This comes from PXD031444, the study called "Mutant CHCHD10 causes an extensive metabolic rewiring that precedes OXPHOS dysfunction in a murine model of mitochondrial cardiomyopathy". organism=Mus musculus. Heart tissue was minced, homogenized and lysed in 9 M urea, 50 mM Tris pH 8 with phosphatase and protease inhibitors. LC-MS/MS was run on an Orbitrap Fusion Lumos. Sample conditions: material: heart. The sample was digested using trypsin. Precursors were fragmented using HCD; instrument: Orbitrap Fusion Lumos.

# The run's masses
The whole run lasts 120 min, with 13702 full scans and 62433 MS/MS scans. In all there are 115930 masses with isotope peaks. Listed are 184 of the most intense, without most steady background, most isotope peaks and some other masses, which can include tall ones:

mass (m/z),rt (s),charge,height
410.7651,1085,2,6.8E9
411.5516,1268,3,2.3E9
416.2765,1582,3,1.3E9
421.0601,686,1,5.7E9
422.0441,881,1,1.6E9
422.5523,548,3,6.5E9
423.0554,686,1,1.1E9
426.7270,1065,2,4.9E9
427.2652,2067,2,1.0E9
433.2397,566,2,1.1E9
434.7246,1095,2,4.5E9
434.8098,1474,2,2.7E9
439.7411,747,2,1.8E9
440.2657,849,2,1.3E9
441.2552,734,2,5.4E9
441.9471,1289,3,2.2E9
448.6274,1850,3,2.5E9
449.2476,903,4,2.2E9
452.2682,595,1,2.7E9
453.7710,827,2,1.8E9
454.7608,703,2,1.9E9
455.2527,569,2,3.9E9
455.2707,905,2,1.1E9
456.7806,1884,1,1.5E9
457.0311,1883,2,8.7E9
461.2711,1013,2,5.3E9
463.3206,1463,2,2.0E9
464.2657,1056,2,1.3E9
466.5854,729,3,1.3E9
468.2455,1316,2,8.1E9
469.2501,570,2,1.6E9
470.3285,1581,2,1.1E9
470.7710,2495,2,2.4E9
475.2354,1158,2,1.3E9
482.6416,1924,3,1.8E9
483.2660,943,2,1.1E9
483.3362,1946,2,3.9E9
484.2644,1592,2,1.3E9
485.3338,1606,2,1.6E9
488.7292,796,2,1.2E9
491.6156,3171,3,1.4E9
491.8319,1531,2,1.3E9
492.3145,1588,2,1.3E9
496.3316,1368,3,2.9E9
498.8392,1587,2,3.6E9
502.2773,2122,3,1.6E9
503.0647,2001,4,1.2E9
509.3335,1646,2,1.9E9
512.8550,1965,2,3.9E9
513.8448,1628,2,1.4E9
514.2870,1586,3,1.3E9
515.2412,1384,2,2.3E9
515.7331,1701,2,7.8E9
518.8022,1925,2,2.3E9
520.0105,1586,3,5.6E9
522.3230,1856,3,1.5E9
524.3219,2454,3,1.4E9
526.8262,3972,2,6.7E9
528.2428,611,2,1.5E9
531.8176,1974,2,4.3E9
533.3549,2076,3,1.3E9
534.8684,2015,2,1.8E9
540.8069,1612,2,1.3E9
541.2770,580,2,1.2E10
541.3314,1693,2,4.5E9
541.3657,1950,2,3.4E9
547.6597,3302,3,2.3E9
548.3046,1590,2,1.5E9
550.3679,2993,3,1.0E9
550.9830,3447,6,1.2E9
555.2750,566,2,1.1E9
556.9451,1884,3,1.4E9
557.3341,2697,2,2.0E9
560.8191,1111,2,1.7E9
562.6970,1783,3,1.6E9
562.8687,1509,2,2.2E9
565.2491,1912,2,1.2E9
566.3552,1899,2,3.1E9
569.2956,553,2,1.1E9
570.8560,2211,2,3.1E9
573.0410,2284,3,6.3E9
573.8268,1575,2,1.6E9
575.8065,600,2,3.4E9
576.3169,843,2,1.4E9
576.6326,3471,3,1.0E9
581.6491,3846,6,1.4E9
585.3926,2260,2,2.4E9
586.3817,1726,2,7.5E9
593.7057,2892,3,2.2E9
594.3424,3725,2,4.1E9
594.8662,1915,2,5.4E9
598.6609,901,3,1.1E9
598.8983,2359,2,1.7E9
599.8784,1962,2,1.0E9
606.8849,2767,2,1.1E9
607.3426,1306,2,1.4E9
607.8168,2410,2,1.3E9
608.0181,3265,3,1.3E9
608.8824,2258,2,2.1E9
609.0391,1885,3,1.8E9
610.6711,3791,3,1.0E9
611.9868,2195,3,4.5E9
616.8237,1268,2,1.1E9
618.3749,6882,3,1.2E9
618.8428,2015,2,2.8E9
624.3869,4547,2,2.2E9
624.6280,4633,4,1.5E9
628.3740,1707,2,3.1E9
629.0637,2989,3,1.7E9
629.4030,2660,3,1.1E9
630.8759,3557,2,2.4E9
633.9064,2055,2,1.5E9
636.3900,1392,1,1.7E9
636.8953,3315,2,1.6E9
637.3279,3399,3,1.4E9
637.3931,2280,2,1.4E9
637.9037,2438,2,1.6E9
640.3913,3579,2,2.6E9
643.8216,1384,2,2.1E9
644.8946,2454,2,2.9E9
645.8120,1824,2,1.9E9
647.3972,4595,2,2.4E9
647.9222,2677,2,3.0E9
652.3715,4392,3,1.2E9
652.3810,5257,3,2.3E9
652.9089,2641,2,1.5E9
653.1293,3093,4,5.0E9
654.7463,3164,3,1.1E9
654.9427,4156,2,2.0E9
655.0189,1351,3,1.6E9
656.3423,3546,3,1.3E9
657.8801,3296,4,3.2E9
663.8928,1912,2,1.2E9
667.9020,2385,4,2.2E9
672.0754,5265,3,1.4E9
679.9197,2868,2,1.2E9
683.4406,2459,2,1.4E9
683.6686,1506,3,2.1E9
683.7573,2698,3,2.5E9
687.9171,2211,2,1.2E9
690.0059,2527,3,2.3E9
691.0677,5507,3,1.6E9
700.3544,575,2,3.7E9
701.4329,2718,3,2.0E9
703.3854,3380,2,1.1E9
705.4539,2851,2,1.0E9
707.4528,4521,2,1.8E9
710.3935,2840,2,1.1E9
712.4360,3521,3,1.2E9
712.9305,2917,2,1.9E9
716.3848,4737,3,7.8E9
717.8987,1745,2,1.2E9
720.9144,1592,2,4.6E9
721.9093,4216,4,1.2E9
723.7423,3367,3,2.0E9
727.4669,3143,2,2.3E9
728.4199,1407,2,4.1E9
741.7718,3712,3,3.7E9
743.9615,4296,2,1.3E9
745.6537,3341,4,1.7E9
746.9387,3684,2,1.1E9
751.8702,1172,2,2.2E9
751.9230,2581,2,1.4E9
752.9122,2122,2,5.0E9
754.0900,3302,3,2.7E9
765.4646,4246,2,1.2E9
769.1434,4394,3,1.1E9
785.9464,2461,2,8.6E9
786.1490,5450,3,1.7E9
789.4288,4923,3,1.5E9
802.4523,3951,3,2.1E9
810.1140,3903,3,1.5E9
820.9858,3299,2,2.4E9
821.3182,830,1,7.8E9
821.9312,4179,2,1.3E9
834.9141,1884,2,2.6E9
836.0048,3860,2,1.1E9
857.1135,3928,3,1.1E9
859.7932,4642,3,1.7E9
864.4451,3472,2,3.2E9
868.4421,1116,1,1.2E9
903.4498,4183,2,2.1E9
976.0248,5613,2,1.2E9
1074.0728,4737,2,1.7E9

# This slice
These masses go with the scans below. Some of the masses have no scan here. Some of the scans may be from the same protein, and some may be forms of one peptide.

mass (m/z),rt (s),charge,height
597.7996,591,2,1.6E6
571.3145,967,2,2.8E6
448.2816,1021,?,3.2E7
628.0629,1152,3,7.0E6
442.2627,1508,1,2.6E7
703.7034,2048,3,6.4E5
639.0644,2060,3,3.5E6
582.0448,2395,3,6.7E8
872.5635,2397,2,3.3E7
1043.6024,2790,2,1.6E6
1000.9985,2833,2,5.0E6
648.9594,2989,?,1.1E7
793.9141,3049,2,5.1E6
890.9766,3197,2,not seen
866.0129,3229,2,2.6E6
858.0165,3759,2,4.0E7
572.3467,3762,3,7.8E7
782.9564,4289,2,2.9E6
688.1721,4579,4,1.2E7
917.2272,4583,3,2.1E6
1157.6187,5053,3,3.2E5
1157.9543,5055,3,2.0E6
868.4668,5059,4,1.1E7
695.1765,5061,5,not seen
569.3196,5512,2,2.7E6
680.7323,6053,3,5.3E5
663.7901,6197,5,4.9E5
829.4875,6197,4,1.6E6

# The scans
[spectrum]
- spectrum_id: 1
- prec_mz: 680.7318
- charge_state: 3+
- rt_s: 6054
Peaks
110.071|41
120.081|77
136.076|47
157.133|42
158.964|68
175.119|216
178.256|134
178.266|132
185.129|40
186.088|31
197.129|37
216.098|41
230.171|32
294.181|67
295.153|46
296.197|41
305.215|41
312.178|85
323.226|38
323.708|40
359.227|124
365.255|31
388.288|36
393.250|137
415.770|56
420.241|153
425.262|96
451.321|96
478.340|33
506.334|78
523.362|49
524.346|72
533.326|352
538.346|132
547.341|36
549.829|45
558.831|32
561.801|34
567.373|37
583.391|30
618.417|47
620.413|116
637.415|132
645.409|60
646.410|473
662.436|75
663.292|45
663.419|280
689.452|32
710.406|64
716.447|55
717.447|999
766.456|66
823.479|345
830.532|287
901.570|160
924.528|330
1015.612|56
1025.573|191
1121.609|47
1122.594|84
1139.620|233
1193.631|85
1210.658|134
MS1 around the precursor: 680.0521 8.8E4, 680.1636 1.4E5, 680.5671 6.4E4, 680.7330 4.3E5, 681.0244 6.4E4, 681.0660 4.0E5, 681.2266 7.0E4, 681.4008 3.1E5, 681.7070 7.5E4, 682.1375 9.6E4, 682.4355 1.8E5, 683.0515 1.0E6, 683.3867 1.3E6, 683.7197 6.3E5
Assignment: (tmtpro)-DLIALANTTGEVLLHR
Match confidence: 99%
From: Anaphase-promoting complex subunit 4 (Anapc4, Q91W96)
Ions assigned:
  110.071 Imm-H
  157.133 internal-IA-CO
  175.119 y1+
  185.129 internal-IA
  186.088 internal-AN
  216.098 internal-NT
  295.153 y2-NH3+
  305.215 tag ion
  312.178 y2+
  420.241 b1+
  425.262 y3+
  533.326 b2+
  538.346 y4+
  561.801 y10-NH3++
  618.417 a3+
  637.415 y5+
  646.410 b3+
  689.452 a4+
  717.447 b4+
  766.456 y6+
  823.479 y7+
  830.532 b5+
  901.570 b6+
  924.528 y8+
  1015.612 b7+
  1025.573 y9+
  1121.609 y10-H2O+
  1122.594 y10-NH3+
  1139.620 y10+
  1193.631 y11-NH3+
  1210.658 y11+

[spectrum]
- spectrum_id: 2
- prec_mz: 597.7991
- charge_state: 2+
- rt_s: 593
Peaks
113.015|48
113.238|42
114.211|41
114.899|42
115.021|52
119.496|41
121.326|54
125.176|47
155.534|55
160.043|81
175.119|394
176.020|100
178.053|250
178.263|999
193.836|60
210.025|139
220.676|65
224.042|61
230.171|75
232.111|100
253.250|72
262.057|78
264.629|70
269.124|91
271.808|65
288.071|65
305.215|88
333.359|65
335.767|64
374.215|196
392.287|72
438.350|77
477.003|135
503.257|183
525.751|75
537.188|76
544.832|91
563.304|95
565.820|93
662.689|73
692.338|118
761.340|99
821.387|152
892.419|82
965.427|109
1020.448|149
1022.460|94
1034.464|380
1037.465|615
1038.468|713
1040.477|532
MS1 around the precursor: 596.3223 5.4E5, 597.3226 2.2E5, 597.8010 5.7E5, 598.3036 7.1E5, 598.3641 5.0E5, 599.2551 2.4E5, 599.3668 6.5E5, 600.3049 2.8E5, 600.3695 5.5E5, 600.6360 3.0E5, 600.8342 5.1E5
Assignment: (tmtpro)-EEEEAQR
Match confidence: 99%
From: GRB10-interacting GYF protein 2 (Gigyf2, Q6Y7W8)
Ions assigned:
  175.119 y1+
  305.215 tag ion
  374.215 y3+
  503.257 y4+
  563.304 b2+
  692.338 b3+
  761.340 y6+
  821.387 b4+
  892.419 b5+

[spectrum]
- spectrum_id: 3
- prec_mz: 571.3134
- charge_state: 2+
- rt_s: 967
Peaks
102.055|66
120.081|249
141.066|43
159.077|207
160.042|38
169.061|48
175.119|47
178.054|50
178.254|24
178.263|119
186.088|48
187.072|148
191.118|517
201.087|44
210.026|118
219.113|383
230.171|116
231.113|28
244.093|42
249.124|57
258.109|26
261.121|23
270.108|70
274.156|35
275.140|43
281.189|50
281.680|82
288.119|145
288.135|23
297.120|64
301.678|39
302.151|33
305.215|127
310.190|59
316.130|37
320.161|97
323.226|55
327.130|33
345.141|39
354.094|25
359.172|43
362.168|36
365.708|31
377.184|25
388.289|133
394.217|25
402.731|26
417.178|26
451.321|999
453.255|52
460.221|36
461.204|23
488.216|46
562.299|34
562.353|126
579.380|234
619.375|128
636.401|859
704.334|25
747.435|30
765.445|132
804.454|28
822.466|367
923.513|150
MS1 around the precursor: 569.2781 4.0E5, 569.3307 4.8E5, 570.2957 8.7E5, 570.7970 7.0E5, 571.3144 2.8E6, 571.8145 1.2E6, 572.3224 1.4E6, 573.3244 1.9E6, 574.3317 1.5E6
Assignment: AFTGEGQK(tmtpro)
Match confidence: 99%
From: NSFL1 cofactor p47 (Nsfl1c, Q9CZ44)
Ions assigned:
  102.055 Imm-E
  120.081 Imm-F
  141.066 internal-TG-H2O
  159.077 internal-TG
  169.061 internal-GE-H2O
  186.088 internal-GQ
  187.072 internal-GE
  191.118 a2+
  219.113 b2+
  231.113 internal-FT-H2O
  244.093 internal-GEG
  249.124 internal-FT
  270.108 internal-TGE-H2O
  288.119 internal-TGE
  302.151 b3-H2O+
  305.215 tag ion
  320.161 b3+
  345.141 internal-TGEG
  359.172 b4-H2O+
  377.184 b4+
  402.731 y5-H2O++
  451.321 y1+
  453.255 y6-H2O++
  488.216 b5-H2O+
  562.353 y2-NH3+
  579.380 y2+
  619.375 y3-NH3+
  636.401 y3+
  747.435 y4-H2O+
  765.445 y4+
  804.454 y5-H2O+
  822.466 y5+
  923.513 y6+

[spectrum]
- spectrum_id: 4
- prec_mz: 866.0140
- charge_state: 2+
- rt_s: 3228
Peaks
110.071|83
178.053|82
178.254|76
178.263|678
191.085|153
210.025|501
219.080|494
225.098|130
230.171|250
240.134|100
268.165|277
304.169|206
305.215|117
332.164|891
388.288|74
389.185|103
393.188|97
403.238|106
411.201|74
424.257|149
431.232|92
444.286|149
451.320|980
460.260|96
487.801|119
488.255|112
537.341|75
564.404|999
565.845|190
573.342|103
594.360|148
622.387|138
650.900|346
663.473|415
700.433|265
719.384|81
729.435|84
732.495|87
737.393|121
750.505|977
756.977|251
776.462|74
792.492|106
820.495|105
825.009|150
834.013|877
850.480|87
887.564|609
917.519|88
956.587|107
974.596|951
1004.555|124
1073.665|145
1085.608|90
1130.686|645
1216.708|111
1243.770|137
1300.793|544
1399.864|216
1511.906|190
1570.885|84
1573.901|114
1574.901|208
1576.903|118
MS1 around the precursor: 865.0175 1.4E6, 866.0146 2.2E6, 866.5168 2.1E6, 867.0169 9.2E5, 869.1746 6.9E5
Assignment: M(ox)ALVGLGVSHSVLK(tmtpro)
Match confidence: 99%
From: Cytochrome b-c1 complex subunit 2, mitochondrial (Uqcrc2, Q9DB77)
Ions assigned:
  110.071 Imm-H
  191.085 a2+
  219.080 b2+
  225.098 internal-SH
  268.165 b3-CH4SO+
  304.169 a3+
  305.215 tag ion
  332.164 b3+
  403.238 a4+
  411.201 internal-VSHS
  424.257 b5-CH4SO+
  431.232 b4+
  451.320 y1+
  460.260 a5+
  488.255 b5+
  537.341 y7++
  564.404 y2+
  565.845 y8++
  594.360 b7-CH4SO+
  622.387 y9++
  650.900 y10++
  663.473 y3+
  700.433 y11++
  732.495 y4-H2O+
  750.505 y4+
  756.977 y12++
  792.492 y13++
  834.013 precursor-CH4SO++
  887.564 y5+
  917.519 b10-CH4SO+
  956.587 y6-H2O+
  974.596 y6+
  1004.555 b11-CH4SO+
  1073.665 y7+
  1130.686 y8+
  1216.708 b13-CH4SO+
  1243.770 y9+
  1300.793 y10+
  1399.864 y11+

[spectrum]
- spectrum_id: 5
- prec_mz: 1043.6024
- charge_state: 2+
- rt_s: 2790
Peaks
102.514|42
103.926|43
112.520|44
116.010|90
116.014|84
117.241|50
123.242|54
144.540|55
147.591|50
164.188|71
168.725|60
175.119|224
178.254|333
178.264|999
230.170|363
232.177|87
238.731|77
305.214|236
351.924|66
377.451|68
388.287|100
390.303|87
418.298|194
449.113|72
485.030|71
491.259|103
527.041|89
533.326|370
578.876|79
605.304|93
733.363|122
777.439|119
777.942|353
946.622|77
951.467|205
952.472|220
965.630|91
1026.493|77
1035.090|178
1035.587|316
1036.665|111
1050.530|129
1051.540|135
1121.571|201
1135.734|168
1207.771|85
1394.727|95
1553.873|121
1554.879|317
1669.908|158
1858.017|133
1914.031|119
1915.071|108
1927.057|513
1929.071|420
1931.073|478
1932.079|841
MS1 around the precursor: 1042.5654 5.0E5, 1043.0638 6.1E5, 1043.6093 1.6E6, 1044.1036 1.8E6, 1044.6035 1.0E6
Assignment: (tmtpro)-IDK(tmtpro)AVAFQNSQTR
Match confidence: 99%
From: Cytochrome b-c1 complex subunit 2, mitochondrial (Uqcrc2, Q9DB77)
Ions assigned:
  175.119 y1+
  305.214 tag ion
  390.303 a1+
  418.298 b1+
  491.259 y4+
  533.326 b2+
  605.304 y5+
  733.363 y6+
  777.439 y11++
  951.467 y8+
  952.472 y8+ M+1
  965.630 b3+
  1035.090 precursor-NH3++
  1035.587 precursor-NH3++ M+1
  1036.665 b4+
  1050.530 y9+
  1051.540 y9+ M+1
  1121.571 y10+
  1135.734 b5+
  1553.873 y11+

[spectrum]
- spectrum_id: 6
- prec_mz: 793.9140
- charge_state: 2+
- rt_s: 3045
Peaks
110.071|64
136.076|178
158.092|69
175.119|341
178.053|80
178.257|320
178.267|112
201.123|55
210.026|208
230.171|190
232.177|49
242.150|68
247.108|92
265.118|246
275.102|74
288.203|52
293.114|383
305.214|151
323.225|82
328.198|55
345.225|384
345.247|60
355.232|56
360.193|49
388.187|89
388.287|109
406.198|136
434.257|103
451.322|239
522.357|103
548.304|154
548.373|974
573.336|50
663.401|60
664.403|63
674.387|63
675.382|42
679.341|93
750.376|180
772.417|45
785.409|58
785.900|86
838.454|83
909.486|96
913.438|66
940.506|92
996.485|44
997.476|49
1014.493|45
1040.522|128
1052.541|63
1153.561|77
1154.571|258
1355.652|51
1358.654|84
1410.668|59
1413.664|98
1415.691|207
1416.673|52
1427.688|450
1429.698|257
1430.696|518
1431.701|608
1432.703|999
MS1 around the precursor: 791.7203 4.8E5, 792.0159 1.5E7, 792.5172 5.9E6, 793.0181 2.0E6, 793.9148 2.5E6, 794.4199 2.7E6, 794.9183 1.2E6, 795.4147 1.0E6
Assignment: (tmtpro)-ENMAYTVEGIR
Match confidence: 99%
From: Cytochrome b-c1 complex subunit 2, mitochondrial (Uqcrc2, Q9DB77)
Ions assigned:
  136.076 Imm-Y
  158.092 y1-NH3+
  175.119 y1+
  288.203 y2+
  305.214 tag ion
  328.198 y3-NH3+
  345.225 y3+
  434.257 b1+
  548.304 b2+
  573.336 y5+
  674.387 y6+
  679.341 b3+
  750.376 b4+
  785.409 precursor-NH3++
  913.438 b5+
  996.485 b6-H2O+
  997.476 b6-NH3+
  1014.493 b6+
  1153.561 y10+

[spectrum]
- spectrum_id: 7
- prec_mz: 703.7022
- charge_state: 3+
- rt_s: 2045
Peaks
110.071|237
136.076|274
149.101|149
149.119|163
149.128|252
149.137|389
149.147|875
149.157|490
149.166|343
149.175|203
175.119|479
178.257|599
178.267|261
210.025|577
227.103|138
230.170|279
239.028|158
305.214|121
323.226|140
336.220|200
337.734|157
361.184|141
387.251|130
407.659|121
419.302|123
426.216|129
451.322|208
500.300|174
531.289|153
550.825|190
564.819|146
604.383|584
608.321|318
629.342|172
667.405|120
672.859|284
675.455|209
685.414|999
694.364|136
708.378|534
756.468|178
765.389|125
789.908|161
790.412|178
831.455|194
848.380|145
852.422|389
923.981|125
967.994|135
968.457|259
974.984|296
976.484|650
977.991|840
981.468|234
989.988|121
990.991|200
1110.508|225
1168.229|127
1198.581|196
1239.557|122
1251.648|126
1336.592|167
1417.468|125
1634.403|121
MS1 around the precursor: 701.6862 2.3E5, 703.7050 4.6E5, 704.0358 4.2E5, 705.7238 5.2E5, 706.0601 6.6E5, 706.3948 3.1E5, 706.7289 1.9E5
Assignment: (tmtpro)-RLGAAPEEESAYVAGER
Match confidence: 99%
From: NSFL1 cofactor p47 (Nsfl1c, Q9CZ44)
Ions assigned:
  136.076 Imm-Y
  175.119 y1+
  305.214 tag ion
  361.184 y3+
  387.251 b5++
  500.300 b7++
  531.289 y5+
  564.819 b8++
  629.342 b9++
  672.859 b10++
  708.378 b11++
  756.468 b5-NH3+
  765.389 y7+
  789.908 b12++
  790.412 b12++ M+1
  852.422 y8+
  967.994 b16++
  981.468 y9+
  1110.508 y10+
  1239.557 y11+
  1336.592 y12+

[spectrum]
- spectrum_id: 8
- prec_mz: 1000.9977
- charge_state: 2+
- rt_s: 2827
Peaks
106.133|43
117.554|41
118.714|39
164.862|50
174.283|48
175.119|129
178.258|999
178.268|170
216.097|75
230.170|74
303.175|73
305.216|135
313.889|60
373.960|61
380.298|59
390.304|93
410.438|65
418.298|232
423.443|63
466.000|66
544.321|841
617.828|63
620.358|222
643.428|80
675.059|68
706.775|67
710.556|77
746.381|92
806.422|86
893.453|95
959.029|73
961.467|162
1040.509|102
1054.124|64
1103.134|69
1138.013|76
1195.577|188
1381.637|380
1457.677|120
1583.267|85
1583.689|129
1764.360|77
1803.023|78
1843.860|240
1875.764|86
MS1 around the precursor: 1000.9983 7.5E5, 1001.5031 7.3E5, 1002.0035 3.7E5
Assignment: (tmtpro)-LSDGESFSQSDLQAGR
Match confidence: 99%
From: Chondroitin sulfate proteoglycan 4 (Cspg4, Q8VHY0)
Ions assigned:
  175.119 y1+
  216.097 internal-SQ
  303.175 y3+
  305.216 tag ion
  390.304 a1+
  418.298 b1+
  544.321 y5+
  620.358 b3+
  746.381 y7+
  806.422 b5+
  893.453 b6+
  961.467 y9+
  1040.509 b7+
  1195.577 y11+
  1381.637 y13+
  1457.677 b11+
  1583.689 y15+

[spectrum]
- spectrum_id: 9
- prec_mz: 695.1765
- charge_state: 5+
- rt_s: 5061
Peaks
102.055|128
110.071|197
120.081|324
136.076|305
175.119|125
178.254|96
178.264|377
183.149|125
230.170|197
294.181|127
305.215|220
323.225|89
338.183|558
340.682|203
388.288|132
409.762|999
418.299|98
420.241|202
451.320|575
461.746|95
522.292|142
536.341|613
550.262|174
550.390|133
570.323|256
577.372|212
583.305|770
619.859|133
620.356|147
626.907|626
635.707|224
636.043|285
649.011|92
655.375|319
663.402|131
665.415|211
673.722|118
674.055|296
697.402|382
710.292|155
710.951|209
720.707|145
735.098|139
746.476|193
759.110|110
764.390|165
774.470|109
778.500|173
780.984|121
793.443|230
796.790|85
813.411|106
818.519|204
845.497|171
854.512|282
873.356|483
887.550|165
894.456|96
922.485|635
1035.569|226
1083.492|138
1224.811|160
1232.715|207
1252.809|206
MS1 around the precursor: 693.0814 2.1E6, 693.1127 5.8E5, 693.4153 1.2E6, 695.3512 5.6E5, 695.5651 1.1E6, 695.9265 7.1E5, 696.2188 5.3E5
Assignment: (tmtpro)-IIENLHDVAYK(tmtpro)NALANPLYC(cam)PDYR via the M+1 peak
Match confidence: 95%
From: Cytochrome b-c1 complex subunit 2, mitochondrial (Uqcrc2, Q9DB77)
Ions assigned:
  102.055 Imm-E
  110.071 Imm-H
  136.076 Imm-Y
  175.119 y1+
  305.215 tag ion
  338.183 y2+
  418.299 b1+
  550.262 y4+
  570.323 b7++
  619.859 b8++
  620.356 b8++ M+1
  635.707 b11+++
  636.043 b11+++ M+1
  655.375 b9++
  673.722 b12+++
  674.055 b12+++ M+1
  697.402 b13+++
  710.292 y5+
  735.098 b14+++
  746.476 a4+
  774.470 b4+
  796.790 b16+++
  873.356 y6+
  887.550 b5+
  1083.492 y8+

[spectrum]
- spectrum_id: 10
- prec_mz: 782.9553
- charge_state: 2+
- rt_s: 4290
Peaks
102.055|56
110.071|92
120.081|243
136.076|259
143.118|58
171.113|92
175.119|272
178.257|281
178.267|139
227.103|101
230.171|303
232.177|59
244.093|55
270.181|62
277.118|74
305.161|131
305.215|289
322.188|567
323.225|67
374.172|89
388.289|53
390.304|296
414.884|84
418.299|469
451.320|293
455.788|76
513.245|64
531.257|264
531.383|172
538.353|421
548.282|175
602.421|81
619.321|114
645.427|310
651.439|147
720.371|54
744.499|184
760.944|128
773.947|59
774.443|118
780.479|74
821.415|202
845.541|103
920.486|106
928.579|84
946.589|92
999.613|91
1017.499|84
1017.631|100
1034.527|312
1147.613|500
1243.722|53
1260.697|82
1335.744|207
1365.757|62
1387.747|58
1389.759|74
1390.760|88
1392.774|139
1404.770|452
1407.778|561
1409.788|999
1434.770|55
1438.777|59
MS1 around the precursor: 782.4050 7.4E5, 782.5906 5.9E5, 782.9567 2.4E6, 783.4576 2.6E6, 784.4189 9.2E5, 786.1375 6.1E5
Assignment: (tmtpro)-LLNVTTAPEFR
Match confidence: 99%
From: Cytochrome b-c1 complex subunit 2, mitochondrial (Uqcrc2, Q9DB77)
Ions assigned:
  102.055 Imm-E
  120.081 Imm-F
  175.119 y1+
  227.103 internal-PE
  277.118 internal-EF
  305.161 y2-NH3+
  305.215 tag ion
  322.188 y2+
  374.172 internal-PEF
  390.304 a1+
  418.299 b1+
  531.257 y4-NH3+
  531.383 b2+
  548.282 y4+
  619.321 y5+
  645.427 b3+
  720.371 y6+
  744.499 b4+
  773.947 precursor-H2O++
  774.443 precursor-NH3++
  821.415 y7+
  845.541 b5+
  920.486 y8+
  928.579 b6-H2O+
  946.589 b6+
  999.613 b7-H2O+
  1017.499 y9-NH3+
  1017.631 b7+
  1034.527 y9+
  1147.613 y10+
  1243.722 b9+

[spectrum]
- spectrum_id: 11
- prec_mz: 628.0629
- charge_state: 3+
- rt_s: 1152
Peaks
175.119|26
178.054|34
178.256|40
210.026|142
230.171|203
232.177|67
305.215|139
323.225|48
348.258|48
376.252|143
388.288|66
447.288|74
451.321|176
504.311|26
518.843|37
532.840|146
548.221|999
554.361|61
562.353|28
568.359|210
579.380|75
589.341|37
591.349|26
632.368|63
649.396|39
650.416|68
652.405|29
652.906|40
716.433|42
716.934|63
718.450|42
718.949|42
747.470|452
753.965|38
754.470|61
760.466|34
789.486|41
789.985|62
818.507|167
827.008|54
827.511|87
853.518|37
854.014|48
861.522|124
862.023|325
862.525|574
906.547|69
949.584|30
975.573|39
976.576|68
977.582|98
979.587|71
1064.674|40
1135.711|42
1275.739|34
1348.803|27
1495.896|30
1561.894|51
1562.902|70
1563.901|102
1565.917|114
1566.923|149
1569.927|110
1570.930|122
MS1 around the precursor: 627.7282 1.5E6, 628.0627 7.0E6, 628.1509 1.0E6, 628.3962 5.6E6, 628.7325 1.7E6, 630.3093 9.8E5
Assignment: (tmtpro)-AAGQK(tmtpro)APAQK(tmtpro)
Match confidence: 99%
From: Large ribosomal subunit protein eL14 (Rpl14, Q9CR57)
Ions assigned:
  305.215 tag ion
  348.258 a1+
  376.252 b1+
  447.288 b2+
  451.321 y1+
  504.311 b3+
  532.840 b5++
  562.353 y2-NH3+
  568.359 b6++
  579.380 y2+
  632.368 b4+
  650.416 y3+
  652.405 b8++
  652.906 b8++ M+1
  716.433 b9++
  716.934 b9++ M+1
  718.450 y8++
  718.949 y8++ M+1
  747.470 y4+
  753.965 y9++
  754.470 y9++ M+1
  818.507 y5+
  1064.674 b5+
  1135.711 b6+

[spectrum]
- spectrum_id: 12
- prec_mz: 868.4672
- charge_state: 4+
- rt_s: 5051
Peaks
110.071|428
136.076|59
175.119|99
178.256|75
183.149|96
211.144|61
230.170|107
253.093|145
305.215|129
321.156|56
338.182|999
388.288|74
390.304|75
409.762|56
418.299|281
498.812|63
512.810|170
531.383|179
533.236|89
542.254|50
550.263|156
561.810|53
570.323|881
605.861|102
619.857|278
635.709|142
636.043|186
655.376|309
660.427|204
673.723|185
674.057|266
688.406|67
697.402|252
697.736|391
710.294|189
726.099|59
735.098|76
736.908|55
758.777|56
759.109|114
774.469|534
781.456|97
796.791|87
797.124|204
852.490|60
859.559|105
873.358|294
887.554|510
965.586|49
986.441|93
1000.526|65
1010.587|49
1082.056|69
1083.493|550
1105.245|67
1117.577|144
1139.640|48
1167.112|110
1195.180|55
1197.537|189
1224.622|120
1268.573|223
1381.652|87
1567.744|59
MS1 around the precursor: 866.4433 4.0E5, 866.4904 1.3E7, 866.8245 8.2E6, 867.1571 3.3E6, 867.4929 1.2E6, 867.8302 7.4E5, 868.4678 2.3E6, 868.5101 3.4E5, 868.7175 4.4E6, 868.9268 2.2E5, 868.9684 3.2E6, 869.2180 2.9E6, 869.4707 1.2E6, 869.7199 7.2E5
Assignment: (tmtpro)-IIENLHDVAYK(tmtpro)NALANPLYC(cam)PDYR
Match confidence: 99%
From: Cytochrome b-c1 complex subunit 2, mitochondrial (Uqcrc2, Q9DB77)
Ions assigned:
  110.071 Imm-H
  136.076 Imm-Y
  175.119 y1+
  183.149 internal-PL-CO
  211.144 internal-PL
  253.093 internal-HD
  305.215 tag ion
  321.156 y2-NH3+
  338.182 y2+
  390.304 a1+
  418.299 b1+
  512.810 b6++
  531.383 b2+
  533.236 y4-NH3+
  542.254 y8++
  550.263 y4+
  561.810 b7-NH3++
  570.323 b7++
  619.857 b8++
  635.709 b11+++
  636.043 b11+++ M+1
  655.376 b9++
  660.427 b3+
  673.723 b12+++
  674.057 b12+++ M+1
  697.402 b13+++
  697.736 b13+++ M+1
  710.294 y5+
  735.098 b14+++
  736.908 b10++
  758.777 b15+++
  759.109 b15+++ M+1
  774.469 b4+
  781.456 internal-AYK(tmtpro)N
  796.791 b16+++
  797.124 b16+++ M+1
  859.559 a5+
  873.358 y6+
  887.554 b5+
  986.441 y7+
  1083.493 y8+
  1139.640 b7+
  1197.537 y9+
  1268.573 y10+
  1381.652 y11+

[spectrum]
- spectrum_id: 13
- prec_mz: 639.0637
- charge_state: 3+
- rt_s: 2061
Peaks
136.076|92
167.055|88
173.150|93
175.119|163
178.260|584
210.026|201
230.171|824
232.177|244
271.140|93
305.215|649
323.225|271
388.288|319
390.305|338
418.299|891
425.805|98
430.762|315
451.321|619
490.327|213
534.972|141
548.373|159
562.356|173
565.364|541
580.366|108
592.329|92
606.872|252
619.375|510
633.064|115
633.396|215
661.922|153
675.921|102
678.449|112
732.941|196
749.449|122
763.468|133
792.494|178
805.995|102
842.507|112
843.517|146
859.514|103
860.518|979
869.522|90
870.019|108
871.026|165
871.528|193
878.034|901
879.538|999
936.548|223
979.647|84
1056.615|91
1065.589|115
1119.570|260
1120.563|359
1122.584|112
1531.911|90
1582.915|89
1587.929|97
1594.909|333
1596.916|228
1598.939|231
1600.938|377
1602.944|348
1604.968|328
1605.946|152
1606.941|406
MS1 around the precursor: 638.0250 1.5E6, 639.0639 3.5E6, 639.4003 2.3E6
Assignment: (tmtpro)-LK(tmtpro)EGSNINK(tmtpro)
Match confidence: 99%
From: Kinesin-like protein KIF13A (Kif13a, Q9EQW7)
Ions assigned:
  305.215 tag ion
  390.305 a1+
  418.299 b1+
  425.805 b2++
  451.321 y1+
  490.327 b3++
  562.356 b5++
  565.364 y2+
  619.375 b6++
  633.064 precursor-H2O+++
  633.396 precursor-NH3+++
  675.921 b7++
  678.449 y3+
  732.941 b8++
  749.449 y8++
  792.494 y4+
  936.548 y6+
  979.647 b3+
  1065.589 y7+

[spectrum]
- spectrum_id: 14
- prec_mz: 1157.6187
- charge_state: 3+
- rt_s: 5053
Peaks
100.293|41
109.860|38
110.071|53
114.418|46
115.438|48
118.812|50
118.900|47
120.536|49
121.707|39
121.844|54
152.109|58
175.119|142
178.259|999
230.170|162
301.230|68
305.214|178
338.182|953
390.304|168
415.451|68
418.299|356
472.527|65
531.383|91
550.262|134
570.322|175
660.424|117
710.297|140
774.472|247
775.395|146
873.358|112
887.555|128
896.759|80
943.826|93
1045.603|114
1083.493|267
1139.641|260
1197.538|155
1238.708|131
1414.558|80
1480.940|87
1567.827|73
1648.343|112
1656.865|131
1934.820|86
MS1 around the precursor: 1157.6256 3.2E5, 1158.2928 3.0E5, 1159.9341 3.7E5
The same neutral mass as scan 12, at another charge and at about the same time. The peaks in common include that scan's b7++, y1+, y2+, y4+, y5+, y6+, y8+ and y9+.
Assignment: (tmtpro)-IIENLHDVAYK(tmtpro)NALANPLYC(cam)PDYR
Match confidence: 99%
From: Cytochrome b-c1 complex subunit 2, mitochondrial (Uqcrc2, Q9DB77)
Ions assigned:
  110.071 Imm-H
  175.119 y1+
  305.214 tag ion
  338.182 y2+
  390.304 a1+
  418.299 b1+
  531.383 b2+
  550.262 y4+
  570.322 b7++
  660.424 b3+
  710.297 y5+
  774.472 b4+
  873.358 y6+
  887.555 b5+
  1045.603 b13++
  1083.493 y8+
  1139.641 b7+
  1197.538 y9+
  1238.708 b8+

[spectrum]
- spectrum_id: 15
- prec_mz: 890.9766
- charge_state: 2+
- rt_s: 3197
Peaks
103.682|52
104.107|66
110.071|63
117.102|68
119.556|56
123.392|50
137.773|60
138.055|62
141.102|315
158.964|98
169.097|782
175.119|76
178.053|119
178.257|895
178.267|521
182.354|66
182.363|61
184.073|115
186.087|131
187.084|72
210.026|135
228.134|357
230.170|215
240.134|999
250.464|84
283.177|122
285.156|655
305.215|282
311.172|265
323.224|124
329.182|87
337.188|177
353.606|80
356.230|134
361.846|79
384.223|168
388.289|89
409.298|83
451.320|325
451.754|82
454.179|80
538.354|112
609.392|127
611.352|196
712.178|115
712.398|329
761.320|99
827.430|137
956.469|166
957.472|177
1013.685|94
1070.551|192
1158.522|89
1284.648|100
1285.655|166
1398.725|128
Assignment: VQGVISQLEDTC(cam)K(tmtpro)
Match confidence: 99%
From: Tripartite motif-containing 55 (Trim55, G3X8Y1)
Ions assigned:
  228.134 b2+
  285.156 b3+
  305.215 tag ion
  311.172 internal-ISQ-H2O
  329.182 internal-ISQ
  356.230 a4+
  384.223 b4+
  451.320 y1+
  611.352 y2+
  712.398 b7+
  827.430 y4+
  956.469 y5+
  957.472 y5+ M+1
  1284.648 y8+

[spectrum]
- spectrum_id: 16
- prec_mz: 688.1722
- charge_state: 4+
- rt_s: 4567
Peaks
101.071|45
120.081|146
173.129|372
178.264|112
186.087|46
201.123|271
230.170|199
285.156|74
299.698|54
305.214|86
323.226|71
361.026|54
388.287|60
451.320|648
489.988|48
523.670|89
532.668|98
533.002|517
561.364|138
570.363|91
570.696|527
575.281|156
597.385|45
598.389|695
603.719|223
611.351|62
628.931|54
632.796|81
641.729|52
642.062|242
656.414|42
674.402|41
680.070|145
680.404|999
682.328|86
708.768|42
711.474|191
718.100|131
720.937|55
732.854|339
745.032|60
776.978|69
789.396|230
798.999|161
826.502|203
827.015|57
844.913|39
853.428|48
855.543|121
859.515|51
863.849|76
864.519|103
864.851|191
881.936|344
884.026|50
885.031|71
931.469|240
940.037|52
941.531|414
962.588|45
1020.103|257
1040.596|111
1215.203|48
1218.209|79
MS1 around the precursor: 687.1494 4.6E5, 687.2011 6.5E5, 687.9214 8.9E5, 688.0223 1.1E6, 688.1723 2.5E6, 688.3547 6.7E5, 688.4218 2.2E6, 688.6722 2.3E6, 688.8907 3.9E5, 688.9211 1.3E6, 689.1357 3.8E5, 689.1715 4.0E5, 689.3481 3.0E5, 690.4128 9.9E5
Assignment: (tmtpro)-K(tmtpro)K(tmtpro)SPNELVDDLFK(tmtpro)
Match confidence: 99%
From: NSFL1 cofactor p47 (Nsfl1c, Q9CZ44)
Ions assigned:
  120.081 Imm-F
  299.698 y2++
  305.214 tag ion
  451.320 y1+
  489.988 b5+++
  533.002 b6+++
  570.696 b7+++
  598.389 y2+
  603.719 b8+++
  628.931 b3++
  642.062 b9+++
  680.404 b10+++
  711.474 y3+
  718.100 b11+++
  798.999 b6++
  826.502 y4+
  855.543 b7++
  941.531 y5+
  962.588 b9++
  1020.103 b10++
  1040.596 y6+

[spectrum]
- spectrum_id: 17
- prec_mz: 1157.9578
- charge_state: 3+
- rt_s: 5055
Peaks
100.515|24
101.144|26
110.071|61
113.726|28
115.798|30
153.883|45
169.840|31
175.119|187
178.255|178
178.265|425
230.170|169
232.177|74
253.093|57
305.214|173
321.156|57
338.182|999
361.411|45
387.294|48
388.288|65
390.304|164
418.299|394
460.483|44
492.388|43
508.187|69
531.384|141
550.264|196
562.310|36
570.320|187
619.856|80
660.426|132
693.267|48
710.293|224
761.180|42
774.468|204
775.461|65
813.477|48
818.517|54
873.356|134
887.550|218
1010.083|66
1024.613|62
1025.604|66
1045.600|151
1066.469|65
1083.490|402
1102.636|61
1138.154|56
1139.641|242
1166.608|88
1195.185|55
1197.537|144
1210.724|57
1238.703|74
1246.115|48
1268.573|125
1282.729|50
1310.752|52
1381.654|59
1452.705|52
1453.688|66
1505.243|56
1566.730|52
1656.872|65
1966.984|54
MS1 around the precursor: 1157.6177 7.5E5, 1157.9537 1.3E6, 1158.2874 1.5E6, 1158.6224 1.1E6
Assignment: (tmtpro)-IIENLHDVAYK(tmtpro)NALANPLYC(cam)PDYR via the M+1 peak
Match confidence: 99%
From: Cytochrome b-c1 complex subunit 2, mitochondrial (Uqcrc2, Q9DB77)
Ions assigned:
  110.071 Imm-H
  175.119 y1+
  253.093 internal-HD
  305.214 tag ion
  321.156 y2-NH3+
  338.182 y2+
  390.304 a1+
  418.299 b1+
  531.384 b2+
  550.264 y4+
  570.320 b7++
  619.856 b8++
  660.426 b3+
  693.267 y5-NH3+
  710.293 y5+
  774.468 b4+
  873.356 y6+
  887.550 b5+
  1010.083 b12++
  1024.613 b6+
  1045.600 b13++
  1066.469 y8-NH3+
  1083.490 y8+
  1139.641 b7+
  1166.608 y17++
  1197.537 y9+
  1238.703 b8+
  1268.573 y10+
  1381.654 y11+
  1452.705 y12+
  1566.730 y13+

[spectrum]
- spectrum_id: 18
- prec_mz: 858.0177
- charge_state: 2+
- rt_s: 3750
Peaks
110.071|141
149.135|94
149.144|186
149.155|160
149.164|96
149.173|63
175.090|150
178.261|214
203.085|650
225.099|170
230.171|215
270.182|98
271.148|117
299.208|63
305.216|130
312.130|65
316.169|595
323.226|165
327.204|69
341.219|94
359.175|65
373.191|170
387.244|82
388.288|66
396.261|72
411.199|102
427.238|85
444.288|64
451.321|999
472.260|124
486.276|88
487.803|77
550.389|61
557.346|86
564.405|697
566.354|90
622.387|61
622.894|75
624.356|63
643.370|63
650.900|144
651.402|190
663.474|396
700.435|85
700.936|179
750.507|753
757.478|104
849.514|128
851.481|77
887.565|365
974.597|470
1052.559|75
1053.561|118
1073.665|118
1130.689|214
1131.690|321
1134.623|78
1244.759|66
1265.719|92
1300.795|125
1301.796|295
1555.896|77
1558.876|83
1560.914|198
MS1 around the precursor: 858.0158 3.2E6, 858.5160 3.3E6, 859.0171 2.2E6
Relative to scan 4, this peptide measures about 15.99 Da lighter. The peaks in common include that scan's y5+, y6+, y7+, y8+, y9++, y10+, y10++ and y11++. Moved by the same mass: scan 4's b2+ to 203.085, b3+ to 316.169, b5+ to 472.260.
Assignment: MALVGLGVSHSVLK(tmtpro)
Match confidence: 99%
From: Cytochrome b-c1 complex subunit 2, mitochondrial (Uqcrc2, Q9DB77)
Ions assigned:
  110.071 Imm-H
  175.090 a2+
  203.085 b2+
  225.099 internal-SH
  270.182 internal-LVG
  305.216 tag ion
  312.130 internal-SHS
  316.169 b3+
  327.204 internal-VGLG
  341.219 internal-ALVG
  411.199 internal-VSHS
  451.321 y1+
  472.260 b5+
  564.405 y2+
  622.387 y9++
  622.894 y9++ M+1
  624.356 b7-H2O+
  650.900 y10++
  651.402 y10++ M+1
  663.474 y3+
  700.435 y11++
  750.507 y4+
  887.565 y5+
  974.597 y6+
  1052.559 b11+
  1073.665 y7+
  1130.689 y8+
  1300.795 y10+

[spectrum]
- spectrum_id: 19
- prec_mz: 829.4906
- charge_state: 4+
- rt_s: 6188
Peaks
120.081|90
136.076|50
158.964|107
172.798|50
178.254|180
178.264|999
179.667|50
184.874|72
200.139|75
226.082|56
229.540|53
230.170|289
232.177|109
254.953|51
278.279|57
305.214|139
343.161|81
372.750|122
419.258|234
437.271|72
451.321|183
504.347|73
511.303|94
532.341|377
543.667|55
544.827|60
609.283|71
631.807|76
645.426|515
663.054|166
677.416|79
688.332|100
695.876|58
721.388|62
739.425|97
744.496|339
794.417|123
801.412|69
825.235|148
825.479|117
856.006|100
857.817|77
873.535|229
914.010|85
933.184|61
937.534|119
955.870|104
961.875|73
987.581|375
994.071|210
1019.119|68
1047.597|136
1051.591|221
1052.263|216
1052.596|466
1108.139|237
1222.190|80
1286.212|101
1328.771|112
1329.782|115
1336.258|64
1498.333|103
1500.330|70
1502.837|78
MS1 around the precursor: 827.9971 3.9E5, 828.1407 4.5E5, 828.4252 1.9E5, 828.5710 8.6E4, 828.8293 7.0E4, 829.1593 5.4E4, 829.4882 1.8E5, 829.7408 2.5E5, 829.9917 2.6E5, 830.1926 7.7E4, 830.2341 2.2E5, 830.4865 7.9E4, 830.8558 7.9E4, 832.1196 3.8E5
Assignment: (tmtpro)-NLLVENIIDIYK(tmtpro)QESTRPEK(tmtpro)
Match confidence: 90%
From: Tripartite motif-containing 55 (Trim55, G3X8Y1)
Ions assigned:
  136.076 Imm-Y
  305.214 tag ion
  343.161 internal-VEN
  419.258 b1+
  451.321 y1+
  504.347 a2+
  511.303 y6++
  532.341 b2+
  645.426 b3+
  663.054 y11+++
  677.416 y3+
  744.496 b4+
  825.235 precursor-NH3++++
  825.479 precursor-NH3++++ M+1
  856.006 y9++
  857.817 y16+++
  873.535 b5+
  937.534 y10++
  987.581 b6+
  994.071 y11++
  1019.119 b12++
  1051.591 y12++
  1108.139 y13++
  1286.212 y16++
  1328.771 b9+
  1329.782 b9+ M+1

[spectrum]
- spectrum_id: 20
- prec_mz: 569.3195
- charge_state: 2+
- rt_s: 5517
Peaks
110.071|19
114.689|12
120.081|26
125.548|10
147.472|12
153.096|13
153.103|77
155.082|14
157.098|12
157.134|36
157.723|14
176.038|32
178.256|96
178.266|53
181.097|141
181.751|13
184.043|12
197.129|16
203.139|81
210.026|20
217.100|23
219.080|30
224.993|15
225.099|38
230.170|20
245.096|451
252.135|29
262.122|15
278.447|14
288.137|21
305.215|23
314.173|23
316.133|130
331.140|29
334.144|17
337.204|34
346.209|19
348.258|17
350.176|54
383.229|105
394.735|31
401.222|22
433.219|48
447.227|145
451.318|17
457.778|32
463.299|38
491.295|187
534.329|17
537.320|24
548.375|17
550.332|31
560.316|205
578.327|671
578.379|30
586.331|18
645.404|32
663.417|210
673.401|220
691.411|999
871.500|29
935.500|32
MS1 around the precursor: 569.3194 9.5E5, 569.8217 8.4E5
Assignment: (tmtpro)-WSLPM(ox)AL
Match confidence: 95%
From: Succinate dehydrogenase cytochrome b560 subunit, mitochondrial (Sdhc, Q9CZB0)
Ions assigned:
  203.139 y2+
  217.100 internal-PM(ox)-CO
  219.080 internal-M(ox)A
  245.096 internal-PM(ox)
  305.215 tag ion
  316.133 internal-PM(ox)A
  350.176 y3+
  383.229 y4-CH4SO+
  447.227 y4+
  463.299 a1+
  491.295 b1+
  537.320 precursor-CH4SO++
  550.332 a2+
  560.316 y5+
  578.327 b2+
  663.417 a3+
  673.401 b3-H2O+
  691.411 b3+
  871.500 b5-CH4SO+
  935.500 b5+

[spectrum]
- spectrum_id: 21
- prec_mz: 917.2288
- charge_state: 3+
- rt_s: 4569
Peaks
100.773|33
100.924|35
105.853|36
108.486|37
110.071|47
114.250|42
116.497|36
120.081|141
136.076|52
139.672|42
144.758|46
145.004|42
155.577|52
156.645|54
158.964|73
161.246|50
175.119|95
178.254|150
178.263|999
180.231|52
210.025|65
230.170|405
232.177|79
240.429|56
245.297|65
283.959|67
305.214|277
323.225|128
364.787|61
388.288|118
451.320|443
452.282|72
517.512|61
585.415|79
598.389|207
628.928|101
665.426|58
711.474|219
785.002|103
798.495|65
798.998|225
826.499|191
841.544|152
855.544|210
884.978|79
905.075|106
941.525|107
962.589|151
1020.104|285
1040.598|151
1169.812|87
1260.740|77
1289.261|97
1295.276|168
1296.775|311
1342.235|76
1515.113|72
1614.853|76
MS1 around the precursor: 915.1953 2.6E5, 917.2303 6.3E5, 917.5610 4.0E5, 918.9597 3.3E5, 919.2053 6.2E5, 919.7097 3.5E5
The same neutral mass as scan 16, in a different charge state and at about the same time. Recurring here: that scan's b9++, b10++, y1+, y2+, y3+, y4+, y5+ and y6+.
Assignment: (tmtpro)-K(tmtpro)K(tmtpro)SPNELVDDLFK(tmtpro)
Match confidence: 99%
From: NSFL1 cofactor p47 (Nsfl1c, Q9CZ44)
Ions assigned:
  120.081 Imm-F
  305.214 tag ion
  451.320 y1+
  585.415 b2++
  598.389 y2+
  628.928 b3++
  711.474 y3+
  798.998 b6++
  826.499 y4+
  855.544 b7++
  905.075 b8++
  941.525 y5+
  962.589 b9++
  1020.104 b10++
  1040.598 y6+
  1169.812 b2+

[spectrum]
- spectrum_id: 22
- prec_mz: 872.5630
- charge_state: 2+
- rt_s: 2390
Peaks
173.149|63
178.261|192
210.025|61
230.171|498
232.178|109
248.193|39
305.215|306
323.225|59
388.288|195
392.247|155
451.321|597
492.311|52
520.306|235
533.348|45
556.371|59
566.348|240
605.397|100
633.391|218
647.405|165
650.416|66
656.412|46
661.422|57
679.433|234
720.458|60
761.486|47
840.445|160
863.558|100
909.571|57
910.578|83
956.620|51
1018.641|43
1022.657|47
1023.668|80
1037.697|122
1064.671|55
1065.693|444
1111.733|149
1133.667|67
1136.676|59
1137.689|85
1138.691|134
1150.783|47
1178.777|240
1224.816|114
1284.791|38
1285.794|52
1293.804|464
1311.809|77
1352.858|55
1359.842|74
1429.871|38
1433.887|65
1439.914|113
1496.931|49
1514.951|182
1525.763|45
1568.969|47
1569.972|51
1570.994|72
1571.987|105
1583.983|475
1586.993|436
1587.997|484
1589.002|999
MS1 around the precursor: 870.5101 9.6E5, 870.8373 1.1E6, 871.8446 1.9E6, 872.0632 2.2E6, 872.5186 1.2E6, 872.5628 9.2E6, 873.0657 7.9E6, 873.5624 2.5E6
Assignment: (tmtpro)-SQLK(tmtpro)IDK(tmtpro)
Match confidence: 99%
From: Cytochrome b-c1 complex subunit 2, mitochondrial (Uqcrc2, Q9DB77)
Ions assigned:
  305.215 tag ion
  392.247 b1+
  451.321 y1+
  492.311 a2+
  520.306 b2+
  533.348 b4++
  556.371 y4++
  566.348 y2+
  605.397 a3+
  633.391 b3+
  647.405 b6++
  661.422 y3-H2O+
  679.433 y3+
  863.558 precursor-H2O++
  1037.697 a4+
  1065.693 b4+
  1111.733 y4+
  1150.783 a5+
  1178.777 b5+
  1224.816 y5+
  1293.804 b6+

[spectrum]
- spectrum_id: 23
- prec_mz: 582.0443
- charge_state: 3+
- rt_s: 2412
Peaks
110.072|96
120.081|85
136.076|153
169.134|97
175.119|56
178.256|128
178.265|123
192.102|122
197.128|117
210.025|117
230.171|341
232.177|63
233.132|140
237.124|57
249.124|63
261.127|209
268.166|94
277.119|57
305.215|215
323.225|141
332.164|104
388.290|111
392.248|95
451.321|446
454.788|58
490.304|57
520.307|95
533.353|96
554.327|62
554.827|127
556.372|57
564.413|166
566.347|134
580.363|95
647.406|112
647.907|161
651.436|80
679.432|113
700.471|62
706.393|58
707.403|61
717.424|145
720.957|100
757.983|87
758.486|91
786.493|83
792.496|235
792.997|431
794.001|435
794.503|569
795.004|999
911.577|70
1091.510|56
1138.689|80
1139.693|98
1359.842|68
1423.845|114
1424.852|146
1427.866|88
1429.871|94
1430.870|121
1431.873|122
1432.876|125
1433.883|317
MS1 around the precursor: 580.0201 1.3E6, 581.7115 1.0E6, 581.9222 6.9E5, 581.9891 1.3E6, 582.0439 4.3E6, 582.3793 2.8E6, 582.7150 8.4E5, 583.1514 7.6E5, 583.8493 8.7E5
Same neutral mass as scan 22, at another charge and at about the same time. The peaks in common include that scan's b1+, b2+, b4++, b6++, y1+, y2+, y3+ and y4++.
Assignment: (tmtpro)-SQLK(tmtpro)IDK(tmtpro)
Match confidence: 90%
From: Cytochrome b-c1 complex subunit 2, mitochondrial (Uqcrc2, Q9DB77)
Ions assigned:
  305.215 tag ion
  392.248 b1+
  451.321 y1+
  520.307 b2+
  533.353 b4++
  556.372 y4++
  566.347 y2+
  647.406 b6++
  647.907 b6++ M+1
  679.432 y3+

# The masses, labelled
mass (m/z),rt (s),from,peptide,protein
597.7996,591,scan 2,(tmtpro)-EEEEAQR,Gigyf2
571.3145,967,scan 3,AFTGEGQK(tmtpro),Nsfl1c
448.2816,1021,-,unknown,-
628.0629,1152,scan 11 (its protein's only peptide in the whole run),(tmtpro)-AAGQK(tmtpro)APAQK(tmtpro),Rpl14 (rests on one peptide)
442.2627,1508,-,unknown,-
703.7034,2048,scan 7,(tmtpro)-RLGAAPEEESAYVAGER,Nsfl1c
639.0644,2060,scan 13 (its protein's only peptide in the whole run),(tmtpro)-LK(tmtpro)EGSNINK(tmtpro),Kif13a (rests on one peptide)
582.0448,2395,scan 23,(tmtpro)-SQLK(tmtpro)IDK(tmtpro),Uqcrc2
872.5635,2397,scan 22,(tmtpro)-SQLK(tmtpro)IDK(tmtpro),Uqcrc2
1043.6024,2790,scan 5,(tmtpro)-IDK(tmtpro)AVAFQNSQTR,Uqcrc2
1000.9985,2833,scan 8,(tmtpro)-LSDGESFSQSDLQAGR,Cspg4
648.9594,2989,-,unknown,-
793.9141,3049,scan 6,(tmtpro)-ENMAYTVEGIR,Uqcrc2
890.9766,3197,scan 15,VQGVISQLEDTC(cam)K(tmtpro),Trim55
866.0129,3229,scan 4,M(ox)ALVGLGVSHSVLK(tmtpro),Uqcrc2
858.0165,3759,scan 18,MALVGLGVSHSVLK(tmtpro),Uqcrc2
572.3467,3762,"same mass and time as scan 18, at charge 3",MALVGLGVSHSVLK(tmtpro),Uqcrc2
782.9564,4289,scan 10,(tmtpro)-LLNVTTAPEFR,Uqcrc2
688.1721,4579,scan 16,(tmtpro)-K(tmtpro)K(tmtpro)SPNELVDDLFK(tmtpro),Nsfl1c
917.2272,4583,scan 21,(tmtpro)-K(tmtpro)K(tmtpro)SPNELVDDLFK(tmtpro),Nsfl1c
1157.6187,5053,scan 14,(tmtpro)-IIENLHDVAYK(tmtpro)NALANPLYC(cam)PDYR,Uqcrc2
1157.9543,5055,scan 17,(tmtpro)-IIENLHDVAYK(tmtpro)NALANPLYC(cam)PDYR via the M+1 peak,Uqcrc2
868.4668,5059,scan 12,(tmtpro)-IIENLHDVAYK(tmtpro)NALANPLYC(cam)PDYR,Uqcrc2
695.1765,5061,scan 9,(tmtpro)-IIENLHDVAYK(tmtpro)NALANPLYC(cam)PDYR via the M+1 peak,Uqcrc2
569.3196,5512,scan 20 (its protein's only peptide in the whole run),(tmtpro)-WSLPM(ox)AL,Sdhc (rests on one peptide)
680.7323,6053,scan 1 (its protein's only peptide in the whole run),(tmtpro)-DLIALANTTGEVLLHR,Anapc4 (rests on one peptide)
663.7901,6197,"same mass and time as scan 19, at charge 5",(tmtpro)-NLLVENIIDIYK(tmtpro)QESTRPEK(tmtpro),Trim55
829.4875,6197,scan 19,(tmtpro)-NLLVENIIDIYK(tmtpro)QESTRPEK(tmtpro),Trim55

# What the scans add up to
- Scans 3, 7, 16 and 21: 3 peptides of NSFL1 cofactor p47 (Nsfl1c, Q9CZ44). These scans cover residues 112-124, 156-172 and 252-259 of its 370 residues.
- Scans 4, 5, 6, 9, 10, 12, 14, 17, 18, 22 and 23: 6 peptides of Cytochrome b-c1 complex subunit 2, mitochondrial (Uqcrc2, Q9DB77). These scans cover residues 117-127, 137-147, 156-196 and 218-231 of its 453 residues.
- Scans 15 and 19: 2 peptides of Tripartite motif-containing 55 (Trim55, G3X8Y1). These scans cover residues 98-117 and 186-198 of its 545 residues.